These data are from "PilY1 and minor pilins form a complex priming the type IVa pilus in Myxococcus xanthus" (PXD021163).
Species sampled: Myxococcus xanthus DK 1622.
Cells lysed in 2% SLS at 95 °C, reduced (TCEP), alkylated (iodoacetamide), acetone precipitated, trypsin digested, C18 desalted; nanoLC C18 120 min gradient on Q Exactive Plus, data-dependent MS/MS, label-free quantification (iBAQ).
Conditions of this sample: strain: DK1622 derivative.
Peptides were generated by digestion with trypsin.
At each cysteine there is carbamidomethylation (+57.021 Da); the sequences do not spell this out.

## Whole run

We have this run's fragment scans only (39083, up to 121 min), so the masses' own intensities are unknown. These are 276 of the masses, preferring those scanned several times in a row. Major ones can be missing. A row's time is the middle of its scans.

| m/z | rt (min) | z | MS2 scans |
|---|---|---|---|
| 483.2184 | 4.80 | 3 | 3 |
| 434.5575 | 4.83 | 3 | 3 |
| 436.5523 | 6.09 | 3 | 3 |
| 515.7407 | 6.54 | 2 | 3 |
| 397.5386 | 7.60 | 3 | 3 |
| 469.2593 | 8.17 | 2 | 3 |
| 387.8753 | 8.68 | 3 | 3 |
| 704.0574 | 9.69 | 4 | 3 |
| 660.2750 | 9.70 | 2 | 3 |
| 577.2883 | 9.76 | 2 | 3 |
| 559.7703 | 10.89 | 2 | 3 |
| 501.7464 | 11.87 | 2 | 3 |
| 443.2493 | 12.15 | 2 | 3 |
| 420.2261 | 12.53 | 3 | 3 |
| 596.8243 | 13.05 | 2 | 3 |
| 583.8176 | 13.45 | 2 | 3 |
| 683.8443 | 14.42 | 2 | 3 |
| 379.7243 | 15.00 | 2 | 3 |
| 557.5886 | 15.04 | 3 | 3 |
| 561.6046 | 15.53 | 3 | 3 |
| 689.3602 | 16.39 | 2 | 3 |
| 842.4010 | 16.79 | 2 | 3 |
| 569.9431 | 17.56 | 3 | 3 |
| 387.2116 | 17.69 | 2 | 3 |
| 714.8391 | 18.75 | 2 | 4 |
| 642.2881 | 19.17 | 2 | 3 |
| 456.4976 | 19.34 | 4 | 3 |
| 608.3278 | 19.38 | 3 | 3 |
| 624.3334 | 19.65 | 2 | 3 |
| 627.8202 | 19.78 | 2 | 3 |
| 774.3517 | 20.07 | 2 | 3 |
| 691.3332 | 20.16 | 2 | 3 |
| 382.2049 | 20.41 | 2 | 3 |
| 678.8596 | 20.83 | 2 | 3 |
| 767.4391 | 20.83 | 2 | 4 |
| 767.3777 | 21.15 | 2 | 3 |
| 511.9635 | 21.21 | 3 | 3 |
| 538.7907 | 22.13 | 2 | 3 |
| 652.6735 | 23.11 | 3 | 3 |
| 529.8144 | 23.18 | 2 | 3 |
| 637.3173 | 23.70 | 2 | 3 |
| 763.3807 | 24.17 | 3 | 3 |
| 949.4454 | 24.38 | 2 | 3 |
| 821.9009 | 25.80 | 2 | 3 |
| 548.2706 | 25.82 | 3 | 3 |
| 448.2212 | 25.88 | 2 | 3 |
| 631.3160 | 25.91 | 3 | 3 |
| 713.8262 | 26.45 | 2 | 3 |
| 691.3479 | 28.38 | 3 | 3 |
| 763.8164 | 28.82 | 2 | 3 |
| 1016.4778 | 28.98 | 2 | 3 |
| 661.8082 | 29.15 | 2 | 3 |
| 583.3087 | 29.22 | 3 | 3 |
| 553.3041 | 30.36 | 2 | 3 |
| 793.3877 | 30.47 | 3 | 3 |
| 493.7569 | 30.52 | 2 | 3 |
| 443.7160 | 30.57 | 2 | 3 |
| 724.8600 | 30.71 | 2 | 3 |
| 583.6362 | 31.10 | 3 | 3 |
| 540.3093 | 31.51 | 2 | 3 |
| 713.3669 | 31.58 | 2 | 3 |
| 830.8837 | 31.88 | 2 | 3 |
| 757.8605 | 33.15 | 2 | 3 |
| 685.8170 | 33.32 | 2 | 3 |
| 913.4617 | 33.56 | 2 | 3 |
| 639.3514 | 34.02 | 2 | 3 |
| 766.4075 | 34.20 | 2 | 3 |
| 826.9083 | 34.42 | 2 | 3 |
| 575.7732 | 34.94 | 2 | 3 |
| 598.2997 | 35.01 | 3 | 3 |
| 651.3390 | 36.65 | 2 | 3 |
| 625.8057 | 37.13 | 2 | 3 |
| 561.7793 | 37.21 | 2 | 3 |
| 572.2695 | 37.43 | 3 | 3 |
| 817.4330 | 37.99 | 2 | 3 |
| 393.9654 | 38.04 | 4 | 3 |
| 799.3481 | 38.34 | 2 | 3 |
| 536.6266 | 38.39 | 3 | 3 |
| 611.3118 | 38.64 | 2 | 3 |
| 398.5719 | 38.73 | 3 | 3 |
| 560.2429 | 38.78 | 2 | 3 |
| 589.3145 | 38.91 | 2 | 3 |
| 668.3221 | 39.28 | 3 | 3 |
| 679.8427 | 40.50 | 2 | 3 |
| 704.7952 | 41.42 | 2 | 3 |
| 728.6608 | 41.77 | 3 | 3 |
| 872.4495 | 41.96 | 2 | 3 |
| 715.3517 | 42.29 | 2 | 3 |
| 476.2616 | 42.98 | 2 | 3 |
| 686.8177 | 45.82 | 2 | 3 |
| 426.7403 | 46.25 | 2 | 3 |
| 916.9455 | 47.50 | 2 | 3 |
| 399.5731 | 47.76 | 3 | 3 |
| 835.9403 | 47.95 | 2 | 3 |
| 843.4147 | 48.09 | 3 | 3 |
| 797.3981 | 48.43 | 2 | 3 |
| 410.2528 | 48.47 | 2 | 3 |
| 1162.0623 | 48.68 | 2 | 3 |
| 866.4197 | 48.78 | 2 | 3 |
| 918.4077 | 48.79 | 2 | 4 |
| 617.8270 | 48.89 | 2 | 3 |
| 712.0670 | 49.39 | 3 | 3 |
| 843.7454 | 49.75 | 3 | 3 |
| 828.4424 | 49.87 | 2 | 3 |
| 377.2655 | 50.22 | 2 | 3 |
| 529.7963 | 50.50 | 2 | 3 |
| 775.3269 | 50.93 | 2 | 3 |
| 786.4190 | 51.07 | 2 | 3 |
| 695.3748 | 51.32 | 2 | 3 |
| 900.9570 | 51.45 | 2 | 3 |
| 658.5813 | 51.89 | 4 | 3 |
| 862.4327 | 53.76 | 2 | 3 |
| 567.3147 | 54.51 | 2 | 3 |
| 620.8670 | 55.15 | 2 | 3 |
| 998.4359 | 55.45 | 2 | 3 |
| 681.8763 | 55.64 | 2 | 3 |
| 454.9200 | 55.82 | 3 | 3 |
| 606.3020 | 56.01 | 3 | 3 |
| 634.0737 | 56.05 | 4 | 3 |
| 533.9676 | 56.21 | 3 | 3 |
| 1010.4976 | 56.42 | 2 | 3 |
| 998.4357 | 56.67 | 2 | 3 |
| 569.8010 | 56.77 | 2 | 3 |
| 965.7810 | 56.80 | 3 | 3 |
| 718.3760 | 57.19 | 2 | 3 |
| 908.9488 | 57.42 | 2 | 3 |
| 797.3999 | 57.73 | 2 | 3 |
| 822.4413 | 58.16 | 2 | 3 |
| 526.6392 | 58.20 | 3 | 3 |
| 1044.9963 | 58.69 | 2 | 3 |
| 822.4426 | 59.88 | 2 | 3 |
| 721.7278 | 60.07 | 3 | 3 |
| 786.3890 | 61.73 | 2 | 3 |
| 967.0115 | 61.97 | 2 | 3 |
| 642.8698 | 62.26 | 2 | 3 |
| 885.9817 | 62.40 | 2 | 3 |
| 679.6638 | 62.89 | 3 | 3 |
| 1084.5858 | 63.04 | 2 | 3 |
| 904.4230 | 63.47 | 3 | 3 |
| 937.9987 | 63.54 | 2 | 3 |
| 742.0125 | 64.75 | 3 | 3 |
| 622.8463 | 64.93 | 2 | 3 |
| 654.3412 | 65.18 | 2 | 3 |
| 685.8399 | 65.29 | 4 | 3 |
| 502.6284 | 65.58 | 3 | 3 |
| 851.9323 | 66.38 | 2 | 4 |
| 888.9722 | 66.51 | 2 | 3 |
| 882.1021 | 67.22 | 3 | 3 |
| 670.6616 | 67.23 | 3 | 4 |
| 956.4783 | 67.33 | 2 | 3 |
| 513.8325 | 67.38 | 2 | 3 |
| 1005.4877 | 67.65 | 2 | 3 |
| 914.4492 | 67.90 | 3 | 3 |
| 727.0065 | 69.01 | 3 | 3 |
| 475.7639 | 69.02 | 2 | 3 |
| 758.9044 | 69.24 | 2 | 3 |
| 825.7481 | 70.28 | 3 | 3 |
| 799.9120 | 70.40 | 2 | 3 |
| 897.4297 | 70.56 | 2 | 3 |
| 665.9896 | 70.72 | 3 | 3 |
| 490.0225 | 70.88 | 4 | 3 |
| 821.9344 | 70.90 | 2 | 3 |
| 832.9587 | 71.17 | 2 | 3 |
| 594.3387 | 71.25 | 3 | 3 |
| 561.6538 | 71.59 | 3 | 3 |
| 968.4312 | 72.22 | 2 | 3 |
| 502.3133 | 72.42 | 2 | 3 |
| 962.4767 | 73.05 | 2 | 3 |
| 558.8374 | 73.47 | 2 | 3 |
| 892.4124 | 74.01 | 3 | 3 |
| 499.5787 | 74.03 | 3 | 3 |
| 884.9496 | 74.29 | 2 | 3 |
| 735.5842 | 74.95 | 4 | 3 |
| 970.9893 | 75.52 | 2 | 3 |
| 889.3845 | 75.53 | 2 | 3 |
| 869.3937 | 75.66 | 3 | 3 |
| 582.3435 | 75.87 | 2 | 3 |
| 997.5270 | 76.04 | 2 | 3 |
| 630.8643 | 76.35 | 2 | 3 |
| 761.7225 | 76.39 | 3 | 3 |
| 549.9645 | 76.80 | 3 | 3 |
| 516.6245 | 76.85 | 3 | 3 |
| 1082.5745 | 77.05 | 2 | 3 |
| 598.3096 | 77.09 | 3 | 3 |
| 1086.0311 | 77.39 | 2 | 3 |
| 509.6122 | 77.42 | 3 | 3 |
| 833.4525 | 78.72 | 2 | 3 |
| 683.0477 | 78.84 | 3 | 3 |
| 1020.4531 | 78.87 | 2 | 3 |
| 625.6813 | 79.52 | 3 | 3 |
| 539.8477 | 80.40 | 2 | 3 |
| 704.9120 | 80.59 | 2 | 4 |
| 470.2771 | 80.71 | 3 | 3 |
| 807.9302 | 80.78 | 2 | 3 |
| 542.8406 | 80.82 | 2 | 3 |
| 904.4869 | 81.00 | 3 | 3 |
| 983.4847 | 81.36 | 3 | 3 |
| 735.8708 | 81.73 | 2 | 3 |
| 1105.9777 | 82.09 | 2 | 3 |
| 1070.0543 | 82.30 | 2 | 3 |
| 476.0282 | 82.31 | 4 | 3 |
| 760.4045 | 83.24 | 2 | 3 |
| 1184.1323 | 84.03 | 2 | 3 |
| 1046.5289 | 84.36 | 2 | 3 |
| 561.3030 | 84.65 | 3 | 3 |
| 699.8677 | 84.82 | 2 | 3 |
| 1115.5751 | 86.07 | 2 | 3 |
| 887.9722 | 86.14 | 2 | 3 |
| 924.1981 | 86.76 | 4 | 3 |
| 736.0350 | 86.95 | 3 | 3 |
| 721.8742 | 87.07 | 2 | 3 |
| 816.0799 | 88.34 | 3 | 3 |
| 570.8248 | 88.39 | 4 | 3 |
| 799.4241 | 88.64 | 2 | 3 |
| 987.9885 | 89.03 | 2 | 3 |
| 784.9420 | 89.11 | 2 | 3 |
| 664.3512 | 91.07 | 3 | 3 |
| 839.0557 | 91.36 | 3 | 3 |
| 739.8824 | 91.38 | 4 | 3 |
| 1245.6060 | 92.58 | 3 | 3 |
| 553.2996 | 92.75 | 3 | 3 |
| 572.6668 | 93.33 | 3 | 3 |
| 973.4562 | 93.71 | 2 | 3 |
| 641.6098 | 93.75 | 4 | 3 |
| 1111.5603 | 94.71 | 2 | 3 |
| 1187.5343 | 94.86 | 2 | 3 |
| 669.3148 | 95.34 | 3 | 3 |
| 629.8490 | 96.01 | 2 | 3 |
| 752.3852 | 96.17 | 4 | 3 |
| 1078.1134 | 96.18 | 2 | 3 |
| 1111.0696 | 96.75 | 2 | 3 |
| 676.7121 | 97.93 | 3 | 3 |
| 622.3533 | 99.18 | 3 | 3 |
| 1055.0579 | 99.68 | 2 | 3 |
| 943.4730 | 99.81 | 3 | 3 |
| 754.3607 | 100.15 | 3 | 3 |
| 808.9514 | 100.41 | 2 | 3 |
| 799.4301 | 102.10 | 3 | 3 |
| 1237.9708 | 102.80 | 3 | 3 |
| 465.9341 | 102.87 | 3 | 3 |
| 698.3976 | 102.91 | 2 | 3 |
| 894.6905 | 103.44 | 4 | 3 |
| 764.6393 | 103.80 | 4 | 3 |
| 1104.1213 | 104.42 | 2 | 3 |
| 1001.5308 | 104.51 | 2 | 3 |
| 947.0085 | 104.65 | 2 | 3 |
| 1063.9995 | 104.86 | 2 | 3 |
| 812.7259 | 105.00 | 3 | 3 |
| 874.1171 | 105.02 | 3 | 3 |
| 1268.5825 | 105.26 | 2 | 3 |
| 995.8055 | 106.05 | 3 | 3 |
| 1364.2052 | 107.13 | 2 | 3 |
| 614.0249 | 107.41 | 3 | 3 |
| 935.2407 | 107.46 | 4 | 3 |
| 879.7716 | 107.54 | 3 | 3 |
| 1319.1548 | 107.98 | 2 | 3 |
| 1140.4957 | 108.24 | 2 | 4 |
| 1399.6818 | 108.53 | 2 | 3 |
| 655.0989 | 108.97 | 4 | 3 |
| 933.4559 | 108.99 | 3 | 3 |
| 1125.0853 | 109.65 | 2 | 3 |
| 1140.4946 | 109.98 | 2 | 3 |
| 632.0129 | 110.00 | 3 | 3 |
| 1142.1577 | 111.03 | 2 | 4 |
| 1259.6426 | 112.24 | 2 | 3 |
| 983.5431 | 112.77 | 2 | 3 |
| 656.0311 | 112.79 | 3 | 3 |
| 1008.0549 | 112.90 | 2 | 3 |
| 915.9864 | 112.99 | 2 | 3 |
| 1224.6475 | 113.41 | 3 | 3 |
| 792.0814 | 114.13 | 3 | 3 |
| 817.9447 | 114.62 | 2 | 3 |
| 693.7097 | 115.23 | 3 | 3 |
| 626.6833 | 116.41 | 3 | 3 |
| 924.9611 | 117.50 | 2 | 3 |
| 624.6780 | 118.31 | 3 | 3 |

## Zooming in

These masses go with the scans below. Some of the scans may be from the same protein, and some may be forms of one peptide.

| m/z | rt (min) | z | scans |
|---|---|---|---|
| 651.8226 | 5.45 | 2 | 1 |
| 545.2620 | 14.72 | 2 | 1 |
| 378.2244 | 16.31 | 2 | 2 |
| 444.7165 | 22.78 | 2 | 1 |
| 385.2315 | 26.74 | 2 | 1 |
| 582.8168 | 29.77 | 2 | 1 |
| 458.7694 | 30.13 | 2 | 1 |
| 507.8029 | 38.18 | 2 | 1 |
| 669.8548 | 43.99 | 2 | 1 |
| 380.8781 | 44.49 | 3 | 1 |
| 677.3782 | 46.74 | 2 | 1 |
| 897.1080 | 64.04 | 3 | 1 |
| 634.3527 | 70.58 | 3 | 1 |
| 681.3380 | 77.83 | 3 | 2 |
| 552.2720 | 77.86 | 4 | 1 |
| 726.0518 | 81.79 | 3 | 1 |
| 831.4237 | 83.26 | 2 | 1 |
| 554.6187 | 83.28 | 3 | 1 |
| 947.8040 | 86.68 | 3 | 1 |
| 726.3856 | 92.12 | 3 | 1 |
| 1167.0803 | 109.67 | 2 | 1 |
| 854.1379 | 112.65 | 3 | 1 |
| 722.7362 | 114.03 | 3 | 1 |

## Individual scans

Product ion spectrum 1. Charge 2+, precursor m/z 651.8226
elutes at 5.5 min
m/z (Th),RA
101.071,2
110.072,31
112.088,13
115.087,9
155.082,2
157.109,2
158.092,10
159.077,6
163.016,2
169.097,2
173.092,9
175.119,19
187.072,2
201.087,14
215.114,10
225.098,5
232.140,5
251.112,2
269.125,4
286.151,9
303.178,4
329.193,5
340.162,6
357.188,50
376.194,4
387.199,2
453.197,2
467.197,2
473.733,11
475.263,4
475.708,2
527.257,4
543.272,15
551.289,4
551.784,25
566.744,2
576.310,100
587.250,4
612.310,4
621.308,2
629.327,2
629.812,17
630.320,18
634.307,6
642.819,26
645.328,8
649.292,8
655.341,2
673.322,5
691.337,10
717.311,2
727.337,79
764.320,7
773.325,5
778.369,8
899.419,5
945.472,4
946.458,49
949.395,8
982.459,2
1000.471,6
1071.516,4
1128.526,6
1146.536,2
Sequence: AERPASN[Deamidated]TATAGR, probability 99%
Explained peaks: 112.088 (immonium R-NH3) | 157.109 (y1-H2O) | 158.092 (y1-NH3) | 159.077 (AS internal) | 169.097 (PA internal) | 173.092 (a2) | 175.119 (y1) | 201.087 (b2) | 215.114 (y2-NH3) | 232.140 (y2) | 286.151 (y3-NH3) | 303.178 (y3) | 329.193 (a3) | 340.162 (b3-NH3) | 357.188 (b3) | 387.199 (y4-NH3) | 473.733 (y10++) | 475.263 (y5) | 527.257 (b11-H2O++) | 543.272 (y11-NH3++) | 551.784 (y11++) | 576.310 (y6) | 612.310 (b6) | 642.819 (p-H2O++) | 673.322 (y7-H2O) | 691.337 (y7) | 727.337 (b7) | 778.369 (y8) | 899.419 (b9) | 946.458 (y10) | 982.459 (b10-H2O) | 1000.471 (b10) | 1071.516 (b11) | 1128.526 (b12)

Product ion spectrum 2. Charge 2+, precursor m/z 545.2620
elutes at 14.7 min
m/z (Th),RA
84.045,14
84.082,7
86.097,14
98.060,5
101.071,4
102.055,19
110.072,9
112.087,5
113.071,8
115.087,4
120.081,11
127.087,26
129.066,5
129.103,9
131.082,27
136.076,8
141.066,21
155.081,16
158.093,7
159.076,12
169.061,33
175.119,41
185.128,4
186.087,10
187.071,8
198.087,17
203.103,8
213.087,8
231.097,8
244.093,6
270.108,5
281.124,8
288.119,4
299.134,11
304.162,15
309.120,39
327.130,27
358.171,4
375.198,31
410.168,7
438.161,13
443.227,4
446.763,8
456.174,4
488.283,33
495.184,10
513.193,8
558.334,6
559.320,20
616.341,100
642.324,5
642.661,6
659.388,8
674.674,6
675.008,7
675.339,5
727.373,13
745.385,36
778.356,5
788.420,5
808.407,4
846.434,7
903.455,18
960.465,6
Sequence: EGGTEGALAER, probability 99%
Explained peaks: 84.045 (immonium E-H2O) | 86.097 (immonium L/I) | 101.071 (GA-CO internal) | 102.055 (a1) | 112.087 (immonium R-NH3) | 129.066 (GA internal) | 158.093 (y1-NH3) | 159.076 (a2) | 169.061 (b2-H2O) | 175.119 (y1) | 185.128 (AL internal) | 187.071 (b2) | 203.103 (TE-CO internal) | 213.087 (TE-H2O internal) | 231.097 (TE internal) | 244.093 (b3) | 270.108 (GTE-H2O internal) | 288.119 (GTE internal) | 304.162 (y2) | 327.130 (b4-H2O) | 358.171 (y3-NH3) | 375.198 (y3) | 443.227 (y9-H2O++) | 456.174 (b5-H2O) | 488.283 (y4) | 513.193 (b6-H2O) | 559.320 (y5) | 616.341 (y6) | 727.373 (y7-H2O) | 745.385 (y7) | 846.434 (y8) | 903.455 (y9)

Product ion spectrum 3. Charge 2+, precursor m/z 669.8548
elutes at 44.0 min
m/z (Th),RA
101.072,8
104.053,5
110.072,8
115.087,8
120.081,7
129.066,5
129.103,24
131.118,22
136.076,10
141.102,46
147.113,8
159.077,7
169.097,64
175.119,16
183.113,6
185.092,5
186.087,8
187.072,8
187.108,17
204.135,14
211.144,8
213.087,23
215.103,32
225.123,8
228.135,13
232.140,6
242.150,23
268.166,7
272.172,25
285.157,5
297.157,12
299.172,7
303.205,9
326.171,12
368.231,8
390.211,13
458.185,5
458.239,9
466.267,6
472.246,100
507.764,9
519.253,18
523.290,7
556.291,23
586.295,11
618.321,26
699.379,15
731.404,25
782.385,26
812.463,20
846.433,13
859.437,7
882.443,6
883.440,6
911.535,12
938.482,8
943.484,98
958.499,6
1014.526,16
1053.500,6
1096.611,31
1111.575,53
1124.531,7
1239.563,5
Sequence: AGVPAPDIVESGAR, probability 99%
Explained peaks: 101.072 (a2) | 129.066 (b2) | 141.102 (PA-CO internal) | 169.097 (PA internal) | 175.119 (y1) | 185.092 (PD-CO internal) | 213.087 (PD internal) | 228.135 (b3) | 268.166 (VPA internal) | 326.171 (PDI internal) | 390.211 (y4) | 472.246 (y9++) | 507.764 (y10++) | 519.253 (y5) | 556.291 (y11++) | 618.321 (y6) | 731.404 (y7) | 846.433 (y8) | 943.484 (y9) | 1014.526 (y10) | 1111.575 (y11)
Another precursor seems to contribute: VDADGVMQGYVGK (2+), giving 147.113 (y1) | 204.135 (y2) | 215.103 (b2) | 303.205 (y3) | 458.185 (b5) | 466.267 (y4) | 523.290 (y5) | 782.385 (y7) | 938.482 (y9) | 1053.500 (y10) | 1239.563 (y12)

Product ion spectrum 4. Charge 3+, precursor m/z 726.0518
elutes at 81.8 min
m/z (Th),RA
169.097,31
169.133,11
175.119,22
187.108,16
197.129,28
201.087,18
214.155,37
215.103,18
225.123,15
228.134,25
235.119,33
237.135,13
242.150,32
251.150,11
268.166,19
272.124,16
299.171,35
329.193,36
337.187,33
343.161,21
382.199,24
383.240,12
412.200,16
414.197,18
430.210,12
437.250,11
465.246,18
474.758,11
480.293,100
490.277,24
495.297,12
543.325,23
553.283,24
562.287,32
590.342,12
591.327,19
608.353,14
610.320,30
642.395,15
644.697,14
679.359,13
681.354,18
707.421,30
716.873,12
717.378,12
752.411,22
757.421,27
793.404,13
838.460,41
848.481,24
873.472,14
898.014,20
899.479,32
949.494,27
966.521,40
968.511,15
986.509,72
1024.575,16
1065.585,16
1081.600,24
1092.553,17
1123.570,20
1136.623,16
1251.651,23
Sequence: QLGMPAVNLDAVQMVQPHVK with an M+1 precursor, probability 90%
Explained peaks: 214.155 (a2) | 225.123 (b2-NH3) | 242.150 (b2) | 268.166 (PAV internal) | 299.171 (b3) | 343.161 (NLD internal) | 383.240 (y3) | 412.200 (b4-H2O) | 414.197 (NLDA internal) | 430.210 (b4) | 480.293 (y4) | 591.327 (y5-NH3) | 608.353 (y5) | 610.320 (PAVNLD internal) | 679.359 (b7-H2O) | 707.421 (y6) | 793.404 (b8-H2O) | 838.460 (y7) | 873.472 (y16++) | 949.494 (y8-NH3) | 966.521 (y8) | 1065.585 (y9) | 1092.553 (b11-H2O) | 1136.623 (y10) | 1251.651 (y11)

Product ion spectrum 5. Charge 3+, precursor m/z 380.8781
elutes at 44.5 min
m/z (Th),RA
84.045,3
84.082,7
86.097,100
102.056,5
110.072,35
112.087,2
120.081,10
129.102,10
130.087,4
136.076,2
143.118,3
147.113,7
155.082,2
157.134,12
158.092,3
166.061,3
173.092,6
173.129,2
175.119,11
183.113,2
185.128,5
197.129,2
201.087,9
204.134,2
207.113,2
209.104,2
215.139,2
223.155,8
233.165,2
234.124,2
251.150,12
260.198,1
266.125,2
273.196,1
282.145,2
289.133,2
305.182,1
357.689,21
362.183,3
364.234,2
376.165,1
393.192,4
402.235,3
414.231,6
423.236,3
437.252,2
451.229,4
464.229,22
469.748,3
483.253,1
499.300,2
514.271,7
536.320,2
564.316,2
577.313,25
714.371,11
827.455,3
Sequence: LAELHLASMR, probability 99%
Explained peaks: 84.045 (immonium E-H2O) | 86.097 (immonium L/I) | 102.056 (immonium E) | 110.072 (immonium H) | 112.087 (immonium R-NH3) | 157.134 (a2) | 158.092 (y1-NH3) | 173.092 (AE-CO internal) | 175.119 (y1) | 185.128 (b2) | 201.087 (AE internal) | 223.155 (LH-CO internal) | 251.150 (LH internal) | 289.133 (y2-NH3) | 357.689 (y6++) | 364.234 (LHL internal) | 376.165 (y3-NH3) | 393.192 (y3) | 414.231 (y7++) | 451.229 (AELH internal) | 464.229 (y4) | 469.748 (y8-H2O++) | 514.271 (y9++) | 536.320 (a5) | 564.316 (b5) | 577.313 (y5) | 714.371 (y6) | 827.455 (y7)

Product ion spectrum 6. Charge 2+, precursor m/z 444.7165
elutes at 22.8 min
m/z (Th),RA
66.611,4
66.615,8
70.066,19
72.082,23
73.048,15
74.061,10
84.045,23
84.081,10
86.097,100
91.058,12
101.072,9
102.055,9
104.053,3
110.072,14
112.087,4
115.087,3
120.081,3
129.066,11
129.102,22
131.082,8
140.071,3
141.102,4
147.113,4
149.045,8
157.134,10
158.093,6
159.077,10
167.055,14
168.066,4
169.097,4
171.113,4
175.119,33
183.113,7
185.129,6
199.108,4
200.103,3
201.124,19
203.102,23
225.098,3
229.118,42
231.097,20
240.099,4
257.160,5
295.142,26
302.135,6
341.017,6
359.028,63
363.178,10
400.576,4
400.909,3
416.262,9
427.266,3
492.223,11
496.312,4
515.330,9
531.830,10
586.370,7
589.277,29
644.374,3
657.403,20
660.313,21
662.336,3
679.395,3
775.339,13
Sequence: LDAPEGMR, probability 99%
Explained peaks: 70.066 (immonium P) | 84.045 (immonium E-H2O) | 86.097 (immonium L/I) | 102.055 (immonium E) | 104.053 (immonium M) | 112.087 (immonium R-NH3) | 141.102 (AP-CO internal) | 158.093 (y1-NH3) | 169.097 (AP internal) | 175.119 (y1) | 201.124 (a2) | 229.118 (b2) | 295.142 (y5++) | 363.178 (y3) | 492.223 (y4) | 589.277 (y5) | 660.313 (y6) | 775.339 (y7)

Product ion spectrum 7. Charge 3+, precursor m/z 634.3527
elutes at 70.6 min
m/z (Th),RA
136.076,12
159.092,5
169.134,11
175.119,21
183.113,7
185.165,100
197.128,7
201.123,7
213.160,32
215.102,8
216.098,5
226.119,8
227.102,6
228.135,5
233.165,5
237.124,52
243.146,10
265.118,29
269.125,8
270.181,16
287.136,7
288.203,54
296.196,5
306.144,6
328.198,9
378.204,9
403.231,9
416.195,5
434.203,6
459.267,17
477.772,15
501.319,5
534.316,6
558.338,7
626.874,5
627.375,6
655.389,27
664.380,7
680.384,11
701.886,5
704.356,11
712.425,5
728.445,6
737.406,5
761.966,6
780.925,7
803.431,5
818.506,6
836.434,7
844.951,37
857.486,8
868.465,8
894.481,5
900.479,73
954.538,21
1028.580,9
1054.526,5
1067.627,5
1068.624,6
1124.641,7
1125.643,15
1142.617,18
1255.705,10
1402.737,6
Sequence: LVGASAFLNKPVSVDDLR, probability 99%
Explained peaks: 169.134 (PV-CO internal) | 175.119 (y1) | 185.165 (a2) | 197.128 (PV internal) | 213.160 (b2) | 215.102 (VD internal) | 216.098 (GAS internal) | 228.135 (LN internal) | 243.146 (NK internal) | 270.181 (b3) | 287.136 (GASA internal) | 288.203 (y2) | 306.144 (SAF internal) | 403.231 (y3) | 701.886 (y12++) | 704.356 (y6) | 737.406 (y13++) | 780.925 (y14++) | 803.431 (y7) | 836.434 (y16-NH3++) | 844.951 (y16++) | 894.481 (y17++) | 900.479 (y8) | 1028.580 (y9) | 1142.617 (y10) | 1255.705 (y11)
Another precursor seems to contribute: TYLVGIKGPLTTPVGGGIR (3+), giving 265.118 (b2) | 378.204 (b3) | 459.267 (y5) | 558.338 (y6) | 655.389 (y7) | 857.486 (y9) | 1067.627 (y11) | 1124.641 (y12)

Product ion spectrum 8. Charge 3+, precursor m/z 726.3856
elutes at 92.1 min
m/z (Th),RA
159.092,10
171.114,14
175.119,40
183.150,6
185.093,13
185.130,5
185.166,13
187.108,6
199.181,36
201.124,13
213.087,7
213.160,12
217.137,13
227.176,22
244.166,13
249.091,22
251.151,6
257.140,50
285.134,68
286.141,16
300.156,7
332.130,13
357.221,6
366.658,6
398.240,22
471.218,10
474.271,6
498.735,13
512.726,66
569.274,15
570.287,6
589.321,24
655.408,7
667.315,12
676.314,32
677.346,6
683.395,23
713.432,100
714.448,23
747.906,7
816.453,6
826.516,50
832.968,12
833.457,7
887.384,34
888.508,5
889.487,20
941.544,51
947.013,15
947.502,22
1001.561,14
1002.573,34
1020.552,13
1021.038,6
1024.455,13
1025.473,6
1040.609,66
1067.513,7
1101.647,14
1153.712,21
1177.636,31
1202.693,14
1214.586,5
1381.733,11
Sequence: HFWVMGEHIVDIPSLGALR, probability 99%
Explained peaks: 159.092 (immonium W) | 171.114 (LG internal) | 175.119 (y1) | 185.093 (PS internal) | 185.130 (AL internal) | 185.166 (IV-CO internal) | 201.124 (SL internal) | 213.160 (IV internal) | 251.151 (HI internal) | 257.140 (a2) | 285.134 (b2) | 357.221 (y7++) | 471.218 (b3) | 512.726 (b8++) | 569.274 (b9++) | 570.287 (b4) | 667.315 (b11-H2O++) | 676.314 (b11++) | 713.432 (y7) | 826.516 (y8) | 887.384 (b7) | 941.544 (y9) | 947.013 (y17++) | 1020.552 (y18++) | 1024.455 (b8) | 1040.609 (y10) | 1153.712 (y11)

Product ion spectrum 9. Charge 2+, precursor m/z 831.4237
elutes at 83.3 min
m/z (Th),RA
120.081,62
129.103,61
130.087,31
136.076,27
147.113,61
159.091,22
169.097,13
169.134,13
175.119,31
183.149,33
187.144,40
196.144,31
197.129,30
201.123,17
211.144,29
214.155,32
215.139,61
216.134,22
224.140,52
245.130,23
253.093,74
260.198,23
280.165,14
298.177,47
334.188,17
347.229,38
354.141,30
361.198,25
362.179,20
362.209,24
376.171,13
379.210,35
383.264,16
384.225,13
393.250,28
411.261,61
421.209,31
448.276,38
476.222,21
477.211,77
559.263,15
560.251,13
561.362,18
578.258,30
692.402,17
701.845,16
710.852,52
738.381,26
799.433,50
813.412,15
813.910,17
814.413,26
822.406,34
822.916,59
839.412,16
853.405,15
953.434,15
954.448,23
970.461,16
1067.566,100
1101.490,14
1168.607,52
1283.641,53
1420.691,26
Sequence: QLHDTPFMMLTSLK, probability 99%
Explained peaks: 120.081 (immonium F) | 129.103 (y1-H2O) | 130.087 (y1-NH3) | 147.113 (y1) | 187.144 (LT-CO internal) | 197.129 (LT-H2O internal) | 201.123 (SL internal) | 214.155 (a2) | 215.139 (LT internal) | 224.140 (b2-H2O) | 245.130 (PF internal) | 253.093 (HD internal) | 260.198 (y2) | 347.229 (y3) | 354.141 (HDT internal) | 361.198 (b3-H2O) | 362.179 (b3-NH3) | 376.171 (PFM internal) | 379.210 (b3) | 448.276 (y4) | 476.222 (b4-H2O) | 477.211 (b4-NH3) | 561.362 (y5) | 578.258 (b5-NH3) | 692.402 (y6) | 701.845 (y12-H2O++) | 710.852 (y12++) | 822.916 (p-NH3++) | 839.412 (b7) | 1067.566 (y9) | 1101.490 (b9) | 1168.607 (y10) | 1283.641 (y11) | 1420.691 (y12)

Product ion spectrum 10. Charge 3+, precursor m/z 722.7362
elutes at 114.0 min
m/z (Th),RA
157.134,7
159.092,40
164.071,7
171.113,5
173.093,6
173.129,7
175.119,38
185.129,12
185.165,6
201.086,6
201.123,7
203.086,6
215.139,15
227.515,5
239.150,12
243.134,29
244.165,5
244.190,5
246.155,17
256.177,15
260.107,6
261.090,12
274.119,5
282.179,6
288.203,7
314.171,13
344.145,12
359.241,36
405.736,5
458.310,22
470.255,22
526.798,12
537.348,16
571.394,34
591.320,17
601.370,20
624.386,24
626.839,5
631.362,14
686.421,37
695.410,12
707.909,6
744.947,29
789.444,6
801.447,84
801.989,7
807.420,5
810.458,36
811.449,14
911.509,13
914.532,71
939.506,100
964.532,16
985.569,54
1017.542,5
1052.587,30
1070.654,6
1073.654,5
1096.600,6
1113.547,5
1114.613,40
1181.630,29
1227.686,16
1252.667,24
Sequence: VRPLASWELEALDDLVLAR, probability 99%
Explained peaks: 157.134 (LA-CO internal) | 159.092 (immonium W) | 173.093 (EA-CO internal) | 175.119 (y1) | 185.129 (LA internal) | 201.086 (EA internal) | 215.139 (EL-CO internal) | 239.150 (b2-NH3) | 243.134 (EL internal) | 246.155 (y2) | 256.177 (b2) | 274.119 (SW internal) | 314.171 (LEA internal) | 344.145 (LDD internal) | 359.241 (y3) | 405.736 (b7++) | 458.310 (y4) | 470.255 (b8++) | 526.798 (b9++) | 537.348 (b5) | 571.394 (y5) | 591.320 (b10++) | 624.386 (b6) | 626.839 (b11++) | 686.421 (y6) | 801.447 (y7) | 810.458 (b7) | 911.509 (a8) | 914.532 (y8) | 939.506 (b8) | 985.569 (y9) | 1052.587 (b9) | 1096.600 (y10-H2O) | 1114.613 (y10) | 1181.630 (b10) | 1227.686 (y11) | 1252.667 (b11)

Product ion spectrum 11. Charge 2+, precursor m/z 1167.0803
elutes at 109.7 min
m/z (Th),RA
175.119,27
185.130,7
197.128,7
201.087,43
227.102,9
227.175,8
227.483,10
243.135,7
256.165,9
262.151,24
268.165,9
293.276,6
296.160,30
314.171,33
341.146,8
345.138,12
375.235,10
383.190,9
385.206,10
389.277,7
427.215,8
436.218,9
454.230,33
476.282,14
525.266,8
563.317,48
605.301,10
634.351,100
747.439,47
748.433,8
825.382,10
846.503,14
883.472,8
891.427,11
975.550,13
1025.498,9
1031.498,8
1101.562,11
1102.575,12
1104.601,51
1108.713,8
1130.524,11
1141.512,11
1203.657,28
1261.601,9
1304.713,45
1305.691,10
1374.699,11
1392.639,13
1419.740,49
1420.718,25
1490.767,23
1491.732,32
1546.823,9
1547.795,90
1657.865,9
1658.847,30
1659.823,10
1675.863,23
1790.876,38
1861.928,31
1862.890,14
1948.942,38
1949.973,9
Sequence: EALASADQGADTVEQ[Deamidated]VIASTLSR, probability 99%
Explained peaks: 175.119 (y1) | 185.130 (AL internal) | 201.087 (b2) | 256.165 (ALA internal) | 262.151 (y2) | 296.160 (b3-H2O) | 314.171 (b3) | 345.138 (ASAD internal) | 375.235 (y3) | 385.206 (b4) | 454.230 (b5-H2O) | 476.282 (y4) | 525.266 (b6-H2O) | 563.317 (y5) | 634.351 (y6) | 747.439 (y7) | 825.382 (b9-H2O) | 846.503 (y8) | 975.550 (y9) | 1102.575 (y22++) | 1104.601 (y10) | 1203.657 (y11) | 1304.713 (y12) | 1419.740 (y13) | 1490.767 (y14) | 1547.795 (y15) | 1657.865 (y16-H2O) | 1658.847 (y16-NH3) | 1675.863 (y16) | 1790.876 (y17) | 1861.928 (y18) | 1948.942 (y19)

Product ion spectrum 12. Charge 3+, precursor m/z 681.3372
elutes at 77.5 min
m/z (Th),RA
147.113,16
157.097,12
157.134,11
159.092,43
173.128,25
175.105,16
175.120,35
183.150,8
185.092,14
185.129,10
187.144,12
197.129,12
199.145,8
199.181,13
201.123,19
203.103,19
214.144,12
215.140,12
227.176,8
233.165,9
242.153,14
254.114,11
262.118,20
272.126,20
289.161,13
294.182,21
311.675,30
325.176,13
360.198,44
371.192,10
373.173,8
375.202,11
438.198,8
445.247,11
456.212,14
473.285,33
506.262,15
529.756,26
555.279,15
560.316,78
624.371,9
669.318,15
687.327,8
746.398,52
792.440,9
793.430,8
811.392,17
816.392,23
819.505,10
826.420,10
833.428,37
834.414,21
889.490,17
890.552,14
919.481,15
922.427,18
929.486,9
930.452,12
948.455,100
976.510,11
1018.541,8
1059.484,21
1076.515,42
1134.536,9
Sequence: no peptide assigned

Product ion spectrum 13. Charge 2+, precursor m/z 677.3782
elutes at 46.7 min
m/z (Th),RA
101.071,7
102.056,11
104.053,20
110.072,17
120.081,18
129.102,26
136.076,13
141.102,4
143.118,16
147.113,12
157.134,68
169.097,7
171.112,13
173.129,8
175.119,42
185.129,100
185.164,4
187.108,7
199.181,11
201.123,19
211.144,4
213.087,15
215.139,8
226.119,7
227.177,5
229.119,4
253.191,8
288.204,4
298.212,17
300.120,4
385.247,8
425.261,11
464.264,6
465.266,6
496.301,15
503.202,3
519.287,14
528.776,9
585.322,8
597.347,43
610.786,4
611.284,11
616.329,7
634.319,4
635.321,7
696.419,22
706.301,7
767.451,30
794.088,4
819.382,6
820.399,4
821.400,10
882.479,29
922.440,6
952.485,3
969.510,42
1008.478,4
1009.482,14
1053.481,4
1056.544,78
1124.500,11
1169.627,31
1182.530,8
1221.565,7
Sequence: ALLSSDAVTAHIR, probability 99%
Explained peaks: 110.072 (immonium H) | 143.118 (AV-CO internal) | 157.134 (a2) | 171.112 (AV internal) | 173.129 (LS-CO internal) | 175.119 (y1) | 185.129 (b2) | 199.181 (LL-CO internal) | 201.123 (LS internal) | 227.177 (LL internal) | 288.204 (y2) | 298.212 (b3) | 385.247 (b4) | 425.261 (y3) | 496.301 (y4) | 528.776 (y10++) | 585.322 (y11++) | 597.347 (y5) | 696.419 (y6) | 767.451 (y7) | 882.479 (y8) | 952.485 (y9-NH3) | 969.510 (y9) | 1056.544 (y10) | 1169.627 (y11)

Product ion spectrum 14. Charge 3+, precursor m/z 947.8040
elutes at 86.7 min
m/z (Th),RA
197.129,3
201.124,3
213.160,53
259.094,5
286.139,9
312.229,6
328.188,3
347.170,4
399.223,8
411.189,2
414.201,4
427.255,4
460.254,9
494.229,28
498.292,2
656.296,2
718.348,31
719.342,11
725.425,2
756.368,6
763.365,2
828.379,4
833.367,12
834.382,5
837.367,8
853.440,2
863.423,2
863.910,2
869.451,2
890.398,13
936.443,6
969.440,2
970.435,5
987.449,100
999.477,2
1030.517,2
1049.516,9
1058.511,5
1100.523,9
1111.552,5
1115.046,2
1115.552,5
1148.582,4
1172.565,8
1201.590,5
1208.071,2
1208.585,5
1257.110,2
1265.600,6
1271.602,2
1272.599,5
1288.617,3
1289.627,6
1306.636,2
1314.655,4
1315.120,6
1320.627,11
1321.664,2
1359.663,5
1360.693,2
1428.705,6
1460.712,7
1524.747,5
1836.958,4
Sequence: no peptide assigned

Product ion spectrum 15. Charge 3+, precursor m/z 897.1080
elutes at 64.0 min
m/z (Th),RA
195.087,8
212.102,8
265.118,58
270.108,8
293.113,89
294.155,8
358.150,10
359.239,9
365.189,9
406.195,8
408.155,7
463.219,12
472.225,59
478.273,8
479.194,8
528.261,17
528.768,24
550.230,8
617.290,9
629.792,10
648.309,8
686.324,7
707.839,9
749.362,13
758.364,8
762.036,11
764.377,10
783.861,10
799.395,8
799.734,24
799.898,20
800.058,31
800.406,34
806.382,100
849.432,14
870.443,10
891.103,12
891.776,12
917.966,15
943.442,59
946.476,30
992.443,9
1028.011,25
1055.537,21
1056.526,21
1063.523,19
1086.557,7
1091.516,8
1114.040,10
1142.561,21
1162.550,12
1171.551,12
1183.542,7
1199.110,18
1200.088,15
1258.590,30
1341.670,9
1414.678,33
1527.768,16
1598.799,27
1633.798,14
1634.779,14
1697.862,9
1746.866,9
Sequence: YELGTAYGHVALGVSDIHGTCEAIR, probability 99%
Explained peaks: 195.087 (GH internal) | 265.118 (a2) | 293.113 (b2) | 294.155 (GHV internal) | 358.150 (YGH internal) | 359.239 (y3) | 406.195 (b3) | 463.219 (b4) | 472.225 (y8++) | 528.768 (y9++) | 617.290 (b6-H2O) | 629.792 (y11++) | 648.309 (y5) | 707.839 (y13++) | 749.362 (y6) | 764.377 (y14++) | 799.734 (y23+++) | 799.898 (y15++) | 800.406 (y15++ M+1) | 806.382 (y7) | 849.432 (y16++) | 891.103 (p-H2O+++) | 917.966 (y17++) | 943.442 (y8) | 946.476 (y18++) | 992.443 (b9) | 1028.011 (y19++) | 1056.526 (y9) | 1063.523 (y20++) | 1091.516 (b10) | 1114.040 (y21++) | 1142.561 (y22++) | 1162.550 (b11) | 1171.551 (y10) | 1199.110 (y23++) | 1258.590 (y11) | 1414.678 (y13) | 1527.768 (y14) | 1598.799 (y15) | 1633.798 (b16) | 1697.862 (y16) | 1746.866 (b17)

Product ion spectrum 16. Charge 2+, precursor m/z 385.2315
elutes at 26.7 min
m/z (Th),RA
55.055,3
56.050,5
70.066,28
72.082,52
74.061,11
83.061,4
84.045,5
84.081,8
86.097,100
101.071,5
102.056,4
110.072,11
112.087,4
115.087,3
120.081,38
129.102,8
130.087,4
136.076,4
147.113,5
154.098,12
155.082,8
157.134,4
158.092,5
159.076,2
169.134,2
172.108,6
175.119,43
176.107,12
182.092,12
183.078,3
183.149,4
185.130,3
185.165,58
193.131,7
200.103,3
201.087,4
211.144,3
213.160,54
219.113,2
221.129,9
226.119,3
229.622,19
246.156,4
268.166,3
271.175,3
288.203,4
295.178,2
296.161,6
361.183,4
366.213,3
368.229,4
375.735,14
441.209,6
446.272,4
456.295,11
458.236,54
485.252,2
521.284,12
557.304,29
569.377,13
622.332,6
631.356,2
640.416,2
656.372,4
Sequence: LVVPGER, probability 80%
Explained peaks: 70.066 (immonium P) | 72.082 (immonium V) | 84.045 (immonium E-H2O) | 86.097 (immonium L/I) | 102.056 (immonium E) | 112.087 (immonium R-NH3) | 155.082 (PG internal) | 158.092 (y1-NH3) | 175.119 (y1) | 185.165 (a2) | 213.160 (b2) | 229.622 (y4++) | 361.183 (y3) | 441.209 (y4-NH3) | 458.236 (y4) | 557.304 (y5) | 656.372 (y6)

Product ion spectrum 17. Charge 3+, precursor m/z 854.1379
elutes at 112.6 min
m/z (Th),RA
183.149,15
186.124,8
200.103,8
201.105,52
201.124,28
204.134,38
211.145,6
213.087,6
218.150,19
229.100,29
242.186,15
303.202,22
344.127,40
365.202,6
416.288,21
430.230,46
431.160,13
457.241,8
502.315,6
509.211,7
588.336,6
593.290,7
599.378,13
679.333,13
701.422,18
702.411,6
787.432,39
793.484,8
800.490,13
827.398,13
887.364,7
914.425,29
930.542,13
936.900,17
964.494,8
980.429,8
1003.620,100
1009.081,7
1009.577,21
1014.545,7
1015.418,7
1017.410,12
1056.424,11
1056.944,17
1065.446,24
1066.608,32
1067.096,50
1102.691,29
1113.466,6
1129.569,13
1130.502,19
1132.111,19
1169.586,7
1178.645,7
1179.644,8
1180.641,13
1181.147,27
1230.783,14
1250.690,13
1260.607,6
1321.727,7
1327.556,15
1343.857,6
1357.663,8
Sequence: ISPMDSANMAQALKVPIYTILVGK, probability 99%
Explained peaks: 186.124 (y2-H2O) | 201.124 (b2) | 204.134 (y2) | 303.202 (y3) | 344.127 (PMD internal) | 416.288 (y4) | 431.160 (SPMD internal) | 502.315 (y9++) | 588.336 (PIYTI internal) | 701.422 (PIYTIL internal) | 787.432 (y22+++) | 793.484 (y7) | 1003.620 (y9) | 1009.081 (y19++) | 1102.691 (y10) | 1132.111 (y21++) | 1180.641 (y22++) | 1181.147 (y22++ M+1) | 1230.783 (y11) | 1343.857 (y12)

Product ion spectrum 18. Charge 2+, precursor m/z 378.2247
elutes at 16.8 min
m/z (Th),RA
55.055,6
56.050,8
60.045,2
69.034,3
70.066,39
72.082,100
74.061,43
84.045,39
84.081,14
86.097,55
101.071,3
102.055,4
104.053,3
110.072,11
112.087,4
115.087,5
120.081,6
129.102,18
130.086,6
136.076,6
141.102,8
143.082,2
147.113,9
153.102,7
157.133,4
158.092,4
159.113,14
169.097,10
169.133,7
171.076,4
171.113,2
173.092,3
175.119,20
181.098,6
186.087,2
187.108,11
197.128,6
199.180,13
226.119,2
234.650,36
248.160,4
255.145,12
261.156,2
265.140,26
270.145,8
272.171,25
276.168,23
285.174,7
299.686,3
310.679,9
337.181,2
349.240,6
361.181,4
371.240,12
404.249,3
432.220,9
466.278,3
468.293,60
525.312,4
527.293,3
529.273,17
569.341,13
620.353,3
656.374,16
Sequence: VSTPVPR, probability 99%
Explained peaks: 60.045 (immonium S) | 70.066 (immonium P) | 72.082 (immonium V) | 74.061 (immonium T) | 112.087 (immonium R-NH3) | 158.092 (y1-NH3) | 159.113 (a2) | 169.097 (b2-H2O) | 169.133 (PV-CO internal) | 175.119 (y1) | 187.108 (b2) | 197.128 (PV internal) | 234.650 (y4++) | 255.145 (y2-NH3) | 270.145 (b3-H2O) | 272.171 (y2) | 276.168 (y5-H2O++) | 285.174 (y5++) | 371.240 (y3) | 468.293 (y4) | 569.341 (y5) | 656.374 (y6)

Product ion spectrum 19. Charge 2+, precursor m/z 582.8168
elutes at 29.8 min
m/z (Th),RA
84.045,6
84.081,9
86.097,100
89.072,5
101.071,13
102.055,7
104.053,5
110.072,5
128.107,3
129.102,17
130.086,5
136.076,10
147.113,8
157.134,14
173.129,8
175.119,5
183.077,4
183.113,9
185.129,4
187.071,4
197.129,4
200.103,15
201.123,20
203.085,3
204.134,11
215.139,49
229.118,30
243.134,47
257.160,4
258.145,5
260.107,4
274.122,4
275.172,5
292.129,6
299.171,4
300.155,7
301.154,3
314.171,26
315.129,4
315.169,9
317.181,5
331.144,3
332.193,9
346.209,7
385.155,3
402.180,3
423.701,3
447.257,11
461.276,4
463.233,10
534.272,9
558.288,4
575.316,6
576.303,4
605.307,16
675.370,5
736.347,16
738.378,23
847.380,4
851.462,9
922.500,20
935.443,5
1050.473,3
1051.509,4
Sequence: LEAIYQTAQK, probability 99%
Explained peaks: 84.045 (immonium E-H2O) | 84.081 (immonium K-NH3) | 86.097 (immonium L/I) | 101.071 (immonium Q) | 102.055 (immonium E) | 129.102 (y1-H2O) | 130.086 (y1-NH3) | 136.076 (immonium Y) | 147.113 (y1) | 157.134 (AI-CO internal) | 185.129 (AI internal) | 200.103 (AQ internal) | 215.139 (a2) | 243.134 (b2) | 257.160 (y2-H2O) | 258.145 (y2-NH3) | 275.172 (y2) | 292.129 (YQ internal) | 314.171 (b3) | 346.209 (y3) | 447.257 (y4) | 558.288 (y5-NH3) | 575.316 (y5) | 738.378 (y6) | 851.462 (y7) | 922.500 (y8)

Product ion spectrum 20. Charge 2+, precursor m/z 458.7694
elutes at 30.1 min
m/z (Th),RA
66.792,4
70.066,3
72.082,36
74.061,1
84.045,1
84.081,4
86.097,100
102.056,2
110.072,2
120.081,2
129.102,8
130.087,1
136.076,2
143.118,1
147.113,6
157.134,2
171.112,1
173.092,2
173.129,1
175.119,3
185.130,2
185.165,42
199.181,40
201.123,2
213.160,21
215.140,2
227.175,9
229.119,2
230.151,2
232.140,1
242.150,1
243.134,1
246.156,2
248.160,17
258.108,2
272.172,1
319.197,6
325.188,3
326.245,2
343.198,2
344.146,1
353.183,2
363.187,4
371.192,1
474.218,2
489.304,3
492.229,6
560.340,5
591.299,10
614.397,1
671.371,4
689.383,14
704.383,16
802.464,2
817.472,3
Sequence: VLIVEDTK, probability 99%
Explained peaks: 72.082 (immonium V) | 74.061 (immonium T) | 84.045 (immonium E-H2O) | 84.081 (immonium K-NH3) | 86.097 (immonium L/I) | 102.056 (immonium E) | 129.102 (y1-H2O) | 130.087 (y1-NH3) | 147.113 (y1) | 185.165 (a2) | 201.123 (VE-CO internal) | 213.160 (b2) | 229.119 (VE internal) | 230.151 (y2-H2O) | 248.160 (y2) | 326.245 (b3) | 344.146 (VED internal) | 363.187 (y3) | 474.218 (y4-H2O) | 492.229 (y4) | 591.299 (y5) | 704.383 (y6) | 817.472 (y7)
Another precursor seems to contribute: LIEAGIATK (2+), giving 227.175 (b2) | 319.197 (y3) | 489.304 (y5) | 560.340 (y6) | 689.383 (y7) | 802.464 (y8)

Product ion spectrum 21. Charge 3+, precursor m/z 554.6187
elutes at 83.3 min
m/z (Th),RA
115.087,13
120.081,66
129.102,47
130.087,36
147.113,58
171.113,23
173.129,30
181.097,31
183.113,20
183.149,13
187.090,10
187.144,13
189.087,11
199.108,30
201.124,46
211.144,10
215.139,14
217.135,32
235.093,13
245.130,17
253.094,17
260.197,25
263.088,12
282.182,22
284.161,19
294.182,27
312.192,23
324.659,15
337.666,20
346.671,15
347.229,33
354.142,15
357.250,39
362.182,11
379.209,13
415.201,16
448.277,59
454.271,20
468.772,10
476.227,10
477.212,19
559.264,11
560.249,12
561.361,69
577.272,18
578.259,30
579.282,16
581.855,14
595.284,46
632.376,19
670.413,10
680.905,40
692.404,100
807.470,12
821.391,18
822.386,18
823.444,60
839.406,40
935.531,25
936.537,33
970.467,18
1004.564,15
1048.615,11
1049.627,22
The same neutral mass as scan 9, in a different charge state and at about the same time. Recurring here: scan 9's b3, b7, y1, y2, y3, y4, y5 and y6.
Sequence: QLHDTPFMMLTSLK, probability 99%
Explained peaks: 120.081 (immonium F) | 129.102 (y1-H2O) | 130.087 (y1-NH3) | 147.113 (y1) | 171.113 (TP-CO internal) | 173.129 (SL-CO internal) | 181.097 (TP-H2O internal) | 183.113 (SL-H2O internal) | 187.144 (LT-CO internal) | 189.087 (TS internal) | 199.108 (TP internal) | 201.124 (SL internal) | 215.139 (LT internal) | 217.135 (PF-CO internal) | 235.093 (MM-CO internal) | 245.130 (PF internal) | 253.094 (HD internal) | 260.197 (y2) | 263.088 (MM internal) | 337.666 (b6-H2O++) | 346.671 (b6++) | 347.229 (y3) | 354.142 (HDT internal) | 362.182 (b3-NH3) | 379.209 (b3) | 448.277 (y4) | 476.227 (b4-H2O) | 477.212 (b4-NH3) | 561.361 (y5) | 577.272 (b5-H2O) | 578.259 (b5-NH3) | 595.284 (b5) | 692.404 (y6) | 821.391 (b7-H2O) | 822.386 (b7-NH3) | 823.444 (y7) | 839.406 (b7)

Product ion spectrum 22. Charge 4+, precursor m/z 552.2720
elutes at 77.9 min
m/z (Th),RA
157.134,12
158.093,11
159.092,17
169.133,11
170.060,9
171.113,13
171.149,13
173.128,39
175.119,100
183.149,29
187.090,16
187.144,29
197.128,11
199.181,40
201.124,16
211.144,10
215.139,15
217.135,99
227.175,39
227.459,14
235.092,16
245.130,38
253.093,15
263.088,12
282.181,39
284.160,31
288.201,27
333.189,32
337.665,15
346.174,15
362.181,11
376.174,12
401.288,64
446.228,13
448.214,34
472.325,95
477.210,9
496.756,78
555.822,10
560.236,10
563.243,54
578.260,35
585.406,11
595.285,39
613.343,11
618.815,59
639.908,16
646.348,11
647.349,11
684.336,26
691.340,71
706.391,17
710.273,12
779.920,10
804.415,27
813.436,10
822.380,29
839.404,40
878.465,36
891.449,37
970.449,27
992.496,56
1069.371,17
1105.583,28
Compared with scan 21, this peptide measures about 544.22 Da heavier. Shared peaks include scan 21's b5 and b7. Shifted by that mass: that scan's y1 to 691.340 (y6 here), y2 to 804.415 (y7 here), y3 to 891.449 (y8 here), y4 to 992.496 (y9 here), y5 to 1105.583 (y10 here).
Sequence: QLHDTPFMMLTSLKDDASR, probability 99%
Explained peaks: 158.093 (y1-NH3) | 173.128 (SL-CO internal) | 175.119 (y1) | 187.144 (LT-CO internal) | 197.128 (LT-H2O internal) | 201.124 (SL internal) | 215.139 (LT internal) | 217.135 (PF-CO internal) | 235.092 (MM-CO internal) | 245.130 (PF internal) | 253.093 (HD internal) | 263.088 (MM internal) | 333.189 (y3) | 337.665 (b6-H2O++) | 346.174 (y6++) | 362.181 (b3-NH3) | 376.174 (MML internal) | 446.228 (y8++) | 448.214 (y4) | 477.210 (b4-NH3) | 496.756 (y9++) | 563.243 (y5) | 578.260 (b5-NH3) | 595.285 (b5) | 618.815 (y11++) | 684.336 (y12++) | 691.340 (y6) | 804.415 (y7) | 822.380 (b7-NH3) | 839.404 (b7) | 891.449 (y8) | 970.449 (b8) | 992.496 (y9) | 1105.583 (y10)

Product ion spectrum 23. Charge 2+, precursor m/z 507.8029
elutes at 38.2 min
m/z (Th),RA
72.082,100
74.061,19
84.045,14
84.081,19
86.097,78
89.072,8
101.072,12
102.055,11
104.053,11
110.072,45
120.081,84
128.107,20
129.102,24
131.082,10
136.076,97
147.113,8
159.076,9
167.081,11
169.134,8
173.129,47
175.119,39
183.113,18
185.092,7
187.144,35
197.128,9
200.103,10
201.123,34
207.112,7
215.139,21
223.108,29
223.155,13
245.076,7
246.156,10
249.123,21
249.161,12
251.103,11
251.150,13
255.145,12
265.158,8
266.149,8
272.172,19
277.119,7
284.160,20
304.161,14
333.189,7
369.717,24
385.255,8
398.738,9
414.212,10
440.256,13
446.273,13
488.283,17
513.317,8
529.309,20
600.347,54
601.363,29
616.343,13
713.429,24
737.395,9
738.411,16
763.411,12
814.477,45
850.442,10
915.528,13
Sequence: VTTLSQLPR, probability 99%
Explained peaks: 72.082 (immonium V) | 74.061 (immonium T) | 84.045 (immonium Q-NH3) | 86.097 (immonium L/I) | 101.072 (immonium Q) | 173.129 (a2) | 175.119 (y1) | 183.113 (b2-H2O) | 201.123 (b2) | 255.145 (y2-NH3) | 272.172 (y2) | 284.160 (b3-H2O) | 385.255 (y3) | 398.738 (y7-H2O++) | 513.317 (y4) | 600.347 (y5) | 713.429 (y6) | 814.477 (y7) | 915.528 (y8)

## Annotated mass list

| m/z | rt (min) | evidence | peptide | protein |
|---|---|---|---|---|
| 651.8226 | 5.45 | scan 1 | AERPASN[Deamidated]TATAGR | MotA/TolQ/ExbB proton channel family protein (Q1CYB8) |
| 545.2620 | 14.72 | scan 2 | EGGTEGALAER | Transporter, MotA/TolQ/ExbB proton channel family (Q1D0D3) |
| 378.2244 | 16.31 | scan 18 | VSTPVPR | Phosphotransferase (Q1DCS6) |
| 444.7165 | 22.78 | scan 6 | LDAPEGMR | Phosphotransferase (Q1DCS6) |
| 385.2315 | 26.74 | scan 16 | LVVPGER (uncertain) | Peptidase M14 carboxypeptidase A domain-containing protein (Q1D040), if the peptide is right |
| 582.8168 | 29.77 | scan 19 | LEAIYQTAQK | Transporter, MotA/TolQ/ExbB proton channel family (Q1D0D3) |
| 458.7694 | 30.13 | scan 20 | VLIVEDTK | cheY4 |
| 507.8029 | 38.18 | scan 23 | VTTLSQLPR | Lipoprotein (Q1D5Q6) |
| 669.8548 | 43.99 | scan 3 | AGVPAPDIVESGAR | Phosphotransferase (Q1DCS6) |
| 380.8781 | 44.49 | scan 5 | LAELHLASMR | Phosphotransferase (Q1DCS6) |
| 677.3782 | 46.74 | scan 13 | ALLSSDAVTAHIR | Phosphotransferase (Q1DCS6) |
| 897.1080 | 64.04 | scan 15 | YELGTAYGHVALGVSDIHGTCEAIR | gloA |
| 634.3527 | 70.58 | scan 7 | LVGASAFLNKPVSVDDLR | cheY4 |
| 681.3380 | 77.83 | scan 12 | no label | - |
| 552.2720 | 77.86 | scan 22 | QLHDTPFMMLTSLKDDASR | cheY4 |
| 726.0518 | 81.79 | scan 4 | QLGMPAVNLDAVQMVQPHVK with an M+1 precursor | - |
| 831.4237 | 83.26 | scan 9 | QLHDTPFMMLTSLK | cheY4 |
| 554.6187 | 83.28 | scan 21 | QLHDTPFMMLTSLK | cheY4 |
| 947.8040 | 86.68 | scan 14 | no label | - |
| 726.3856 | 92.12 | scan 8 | HFWVMGEHIVDIPSLGALR | Phosphotransferase (Q1DCS6) |
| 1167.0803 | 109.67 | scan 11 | EALASADQGADTVEQ[Deamidated]VIASTLSR | MotA/TolQ/ExbB proton channel family protein (Q1CYB8) |
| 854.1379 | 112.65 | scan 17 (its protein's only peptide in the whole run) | ISPMDSANMAQALKVPIYTILVGK | batA (rests on one peptide) |
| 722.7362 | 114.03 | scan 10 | VRPLASWELEALDDLVLAR | Phosphotransferase (Q1DCS6) |

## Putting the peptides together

- Scans 1 and 11: 2 peptides of MotA/TolQ/ExbB proton channel family protein (MXAN_6483, Q1CYB8). These scans cover residues 95-117 and 223-235 of its 240 residues.
- Scans 2 and 19: 2 peptides of Transporter, MotA/TolQ/ExbB proton channel family (MXAN_5753, Q1D0D3). These scans cover residues 70-79 and 104-114 of its 236 residues.
- Scans 3, 5, 6, 8, 10, 13 and 18: 7 peptides of Phosphotransferase (MXAN_1290, Q1DCS6). These scans cover residues 6-18, 84-90, 99-106, 134-143, 250-263 and 271-308 of its 343 residues.
- Scans 7, 9, 20, 21 and 22: 4 peptides of Response regulator CheY4 (cheY4, Q1D8X2). These scans cover residues 5-12, 73-91 and 96-113 of its 127 residues.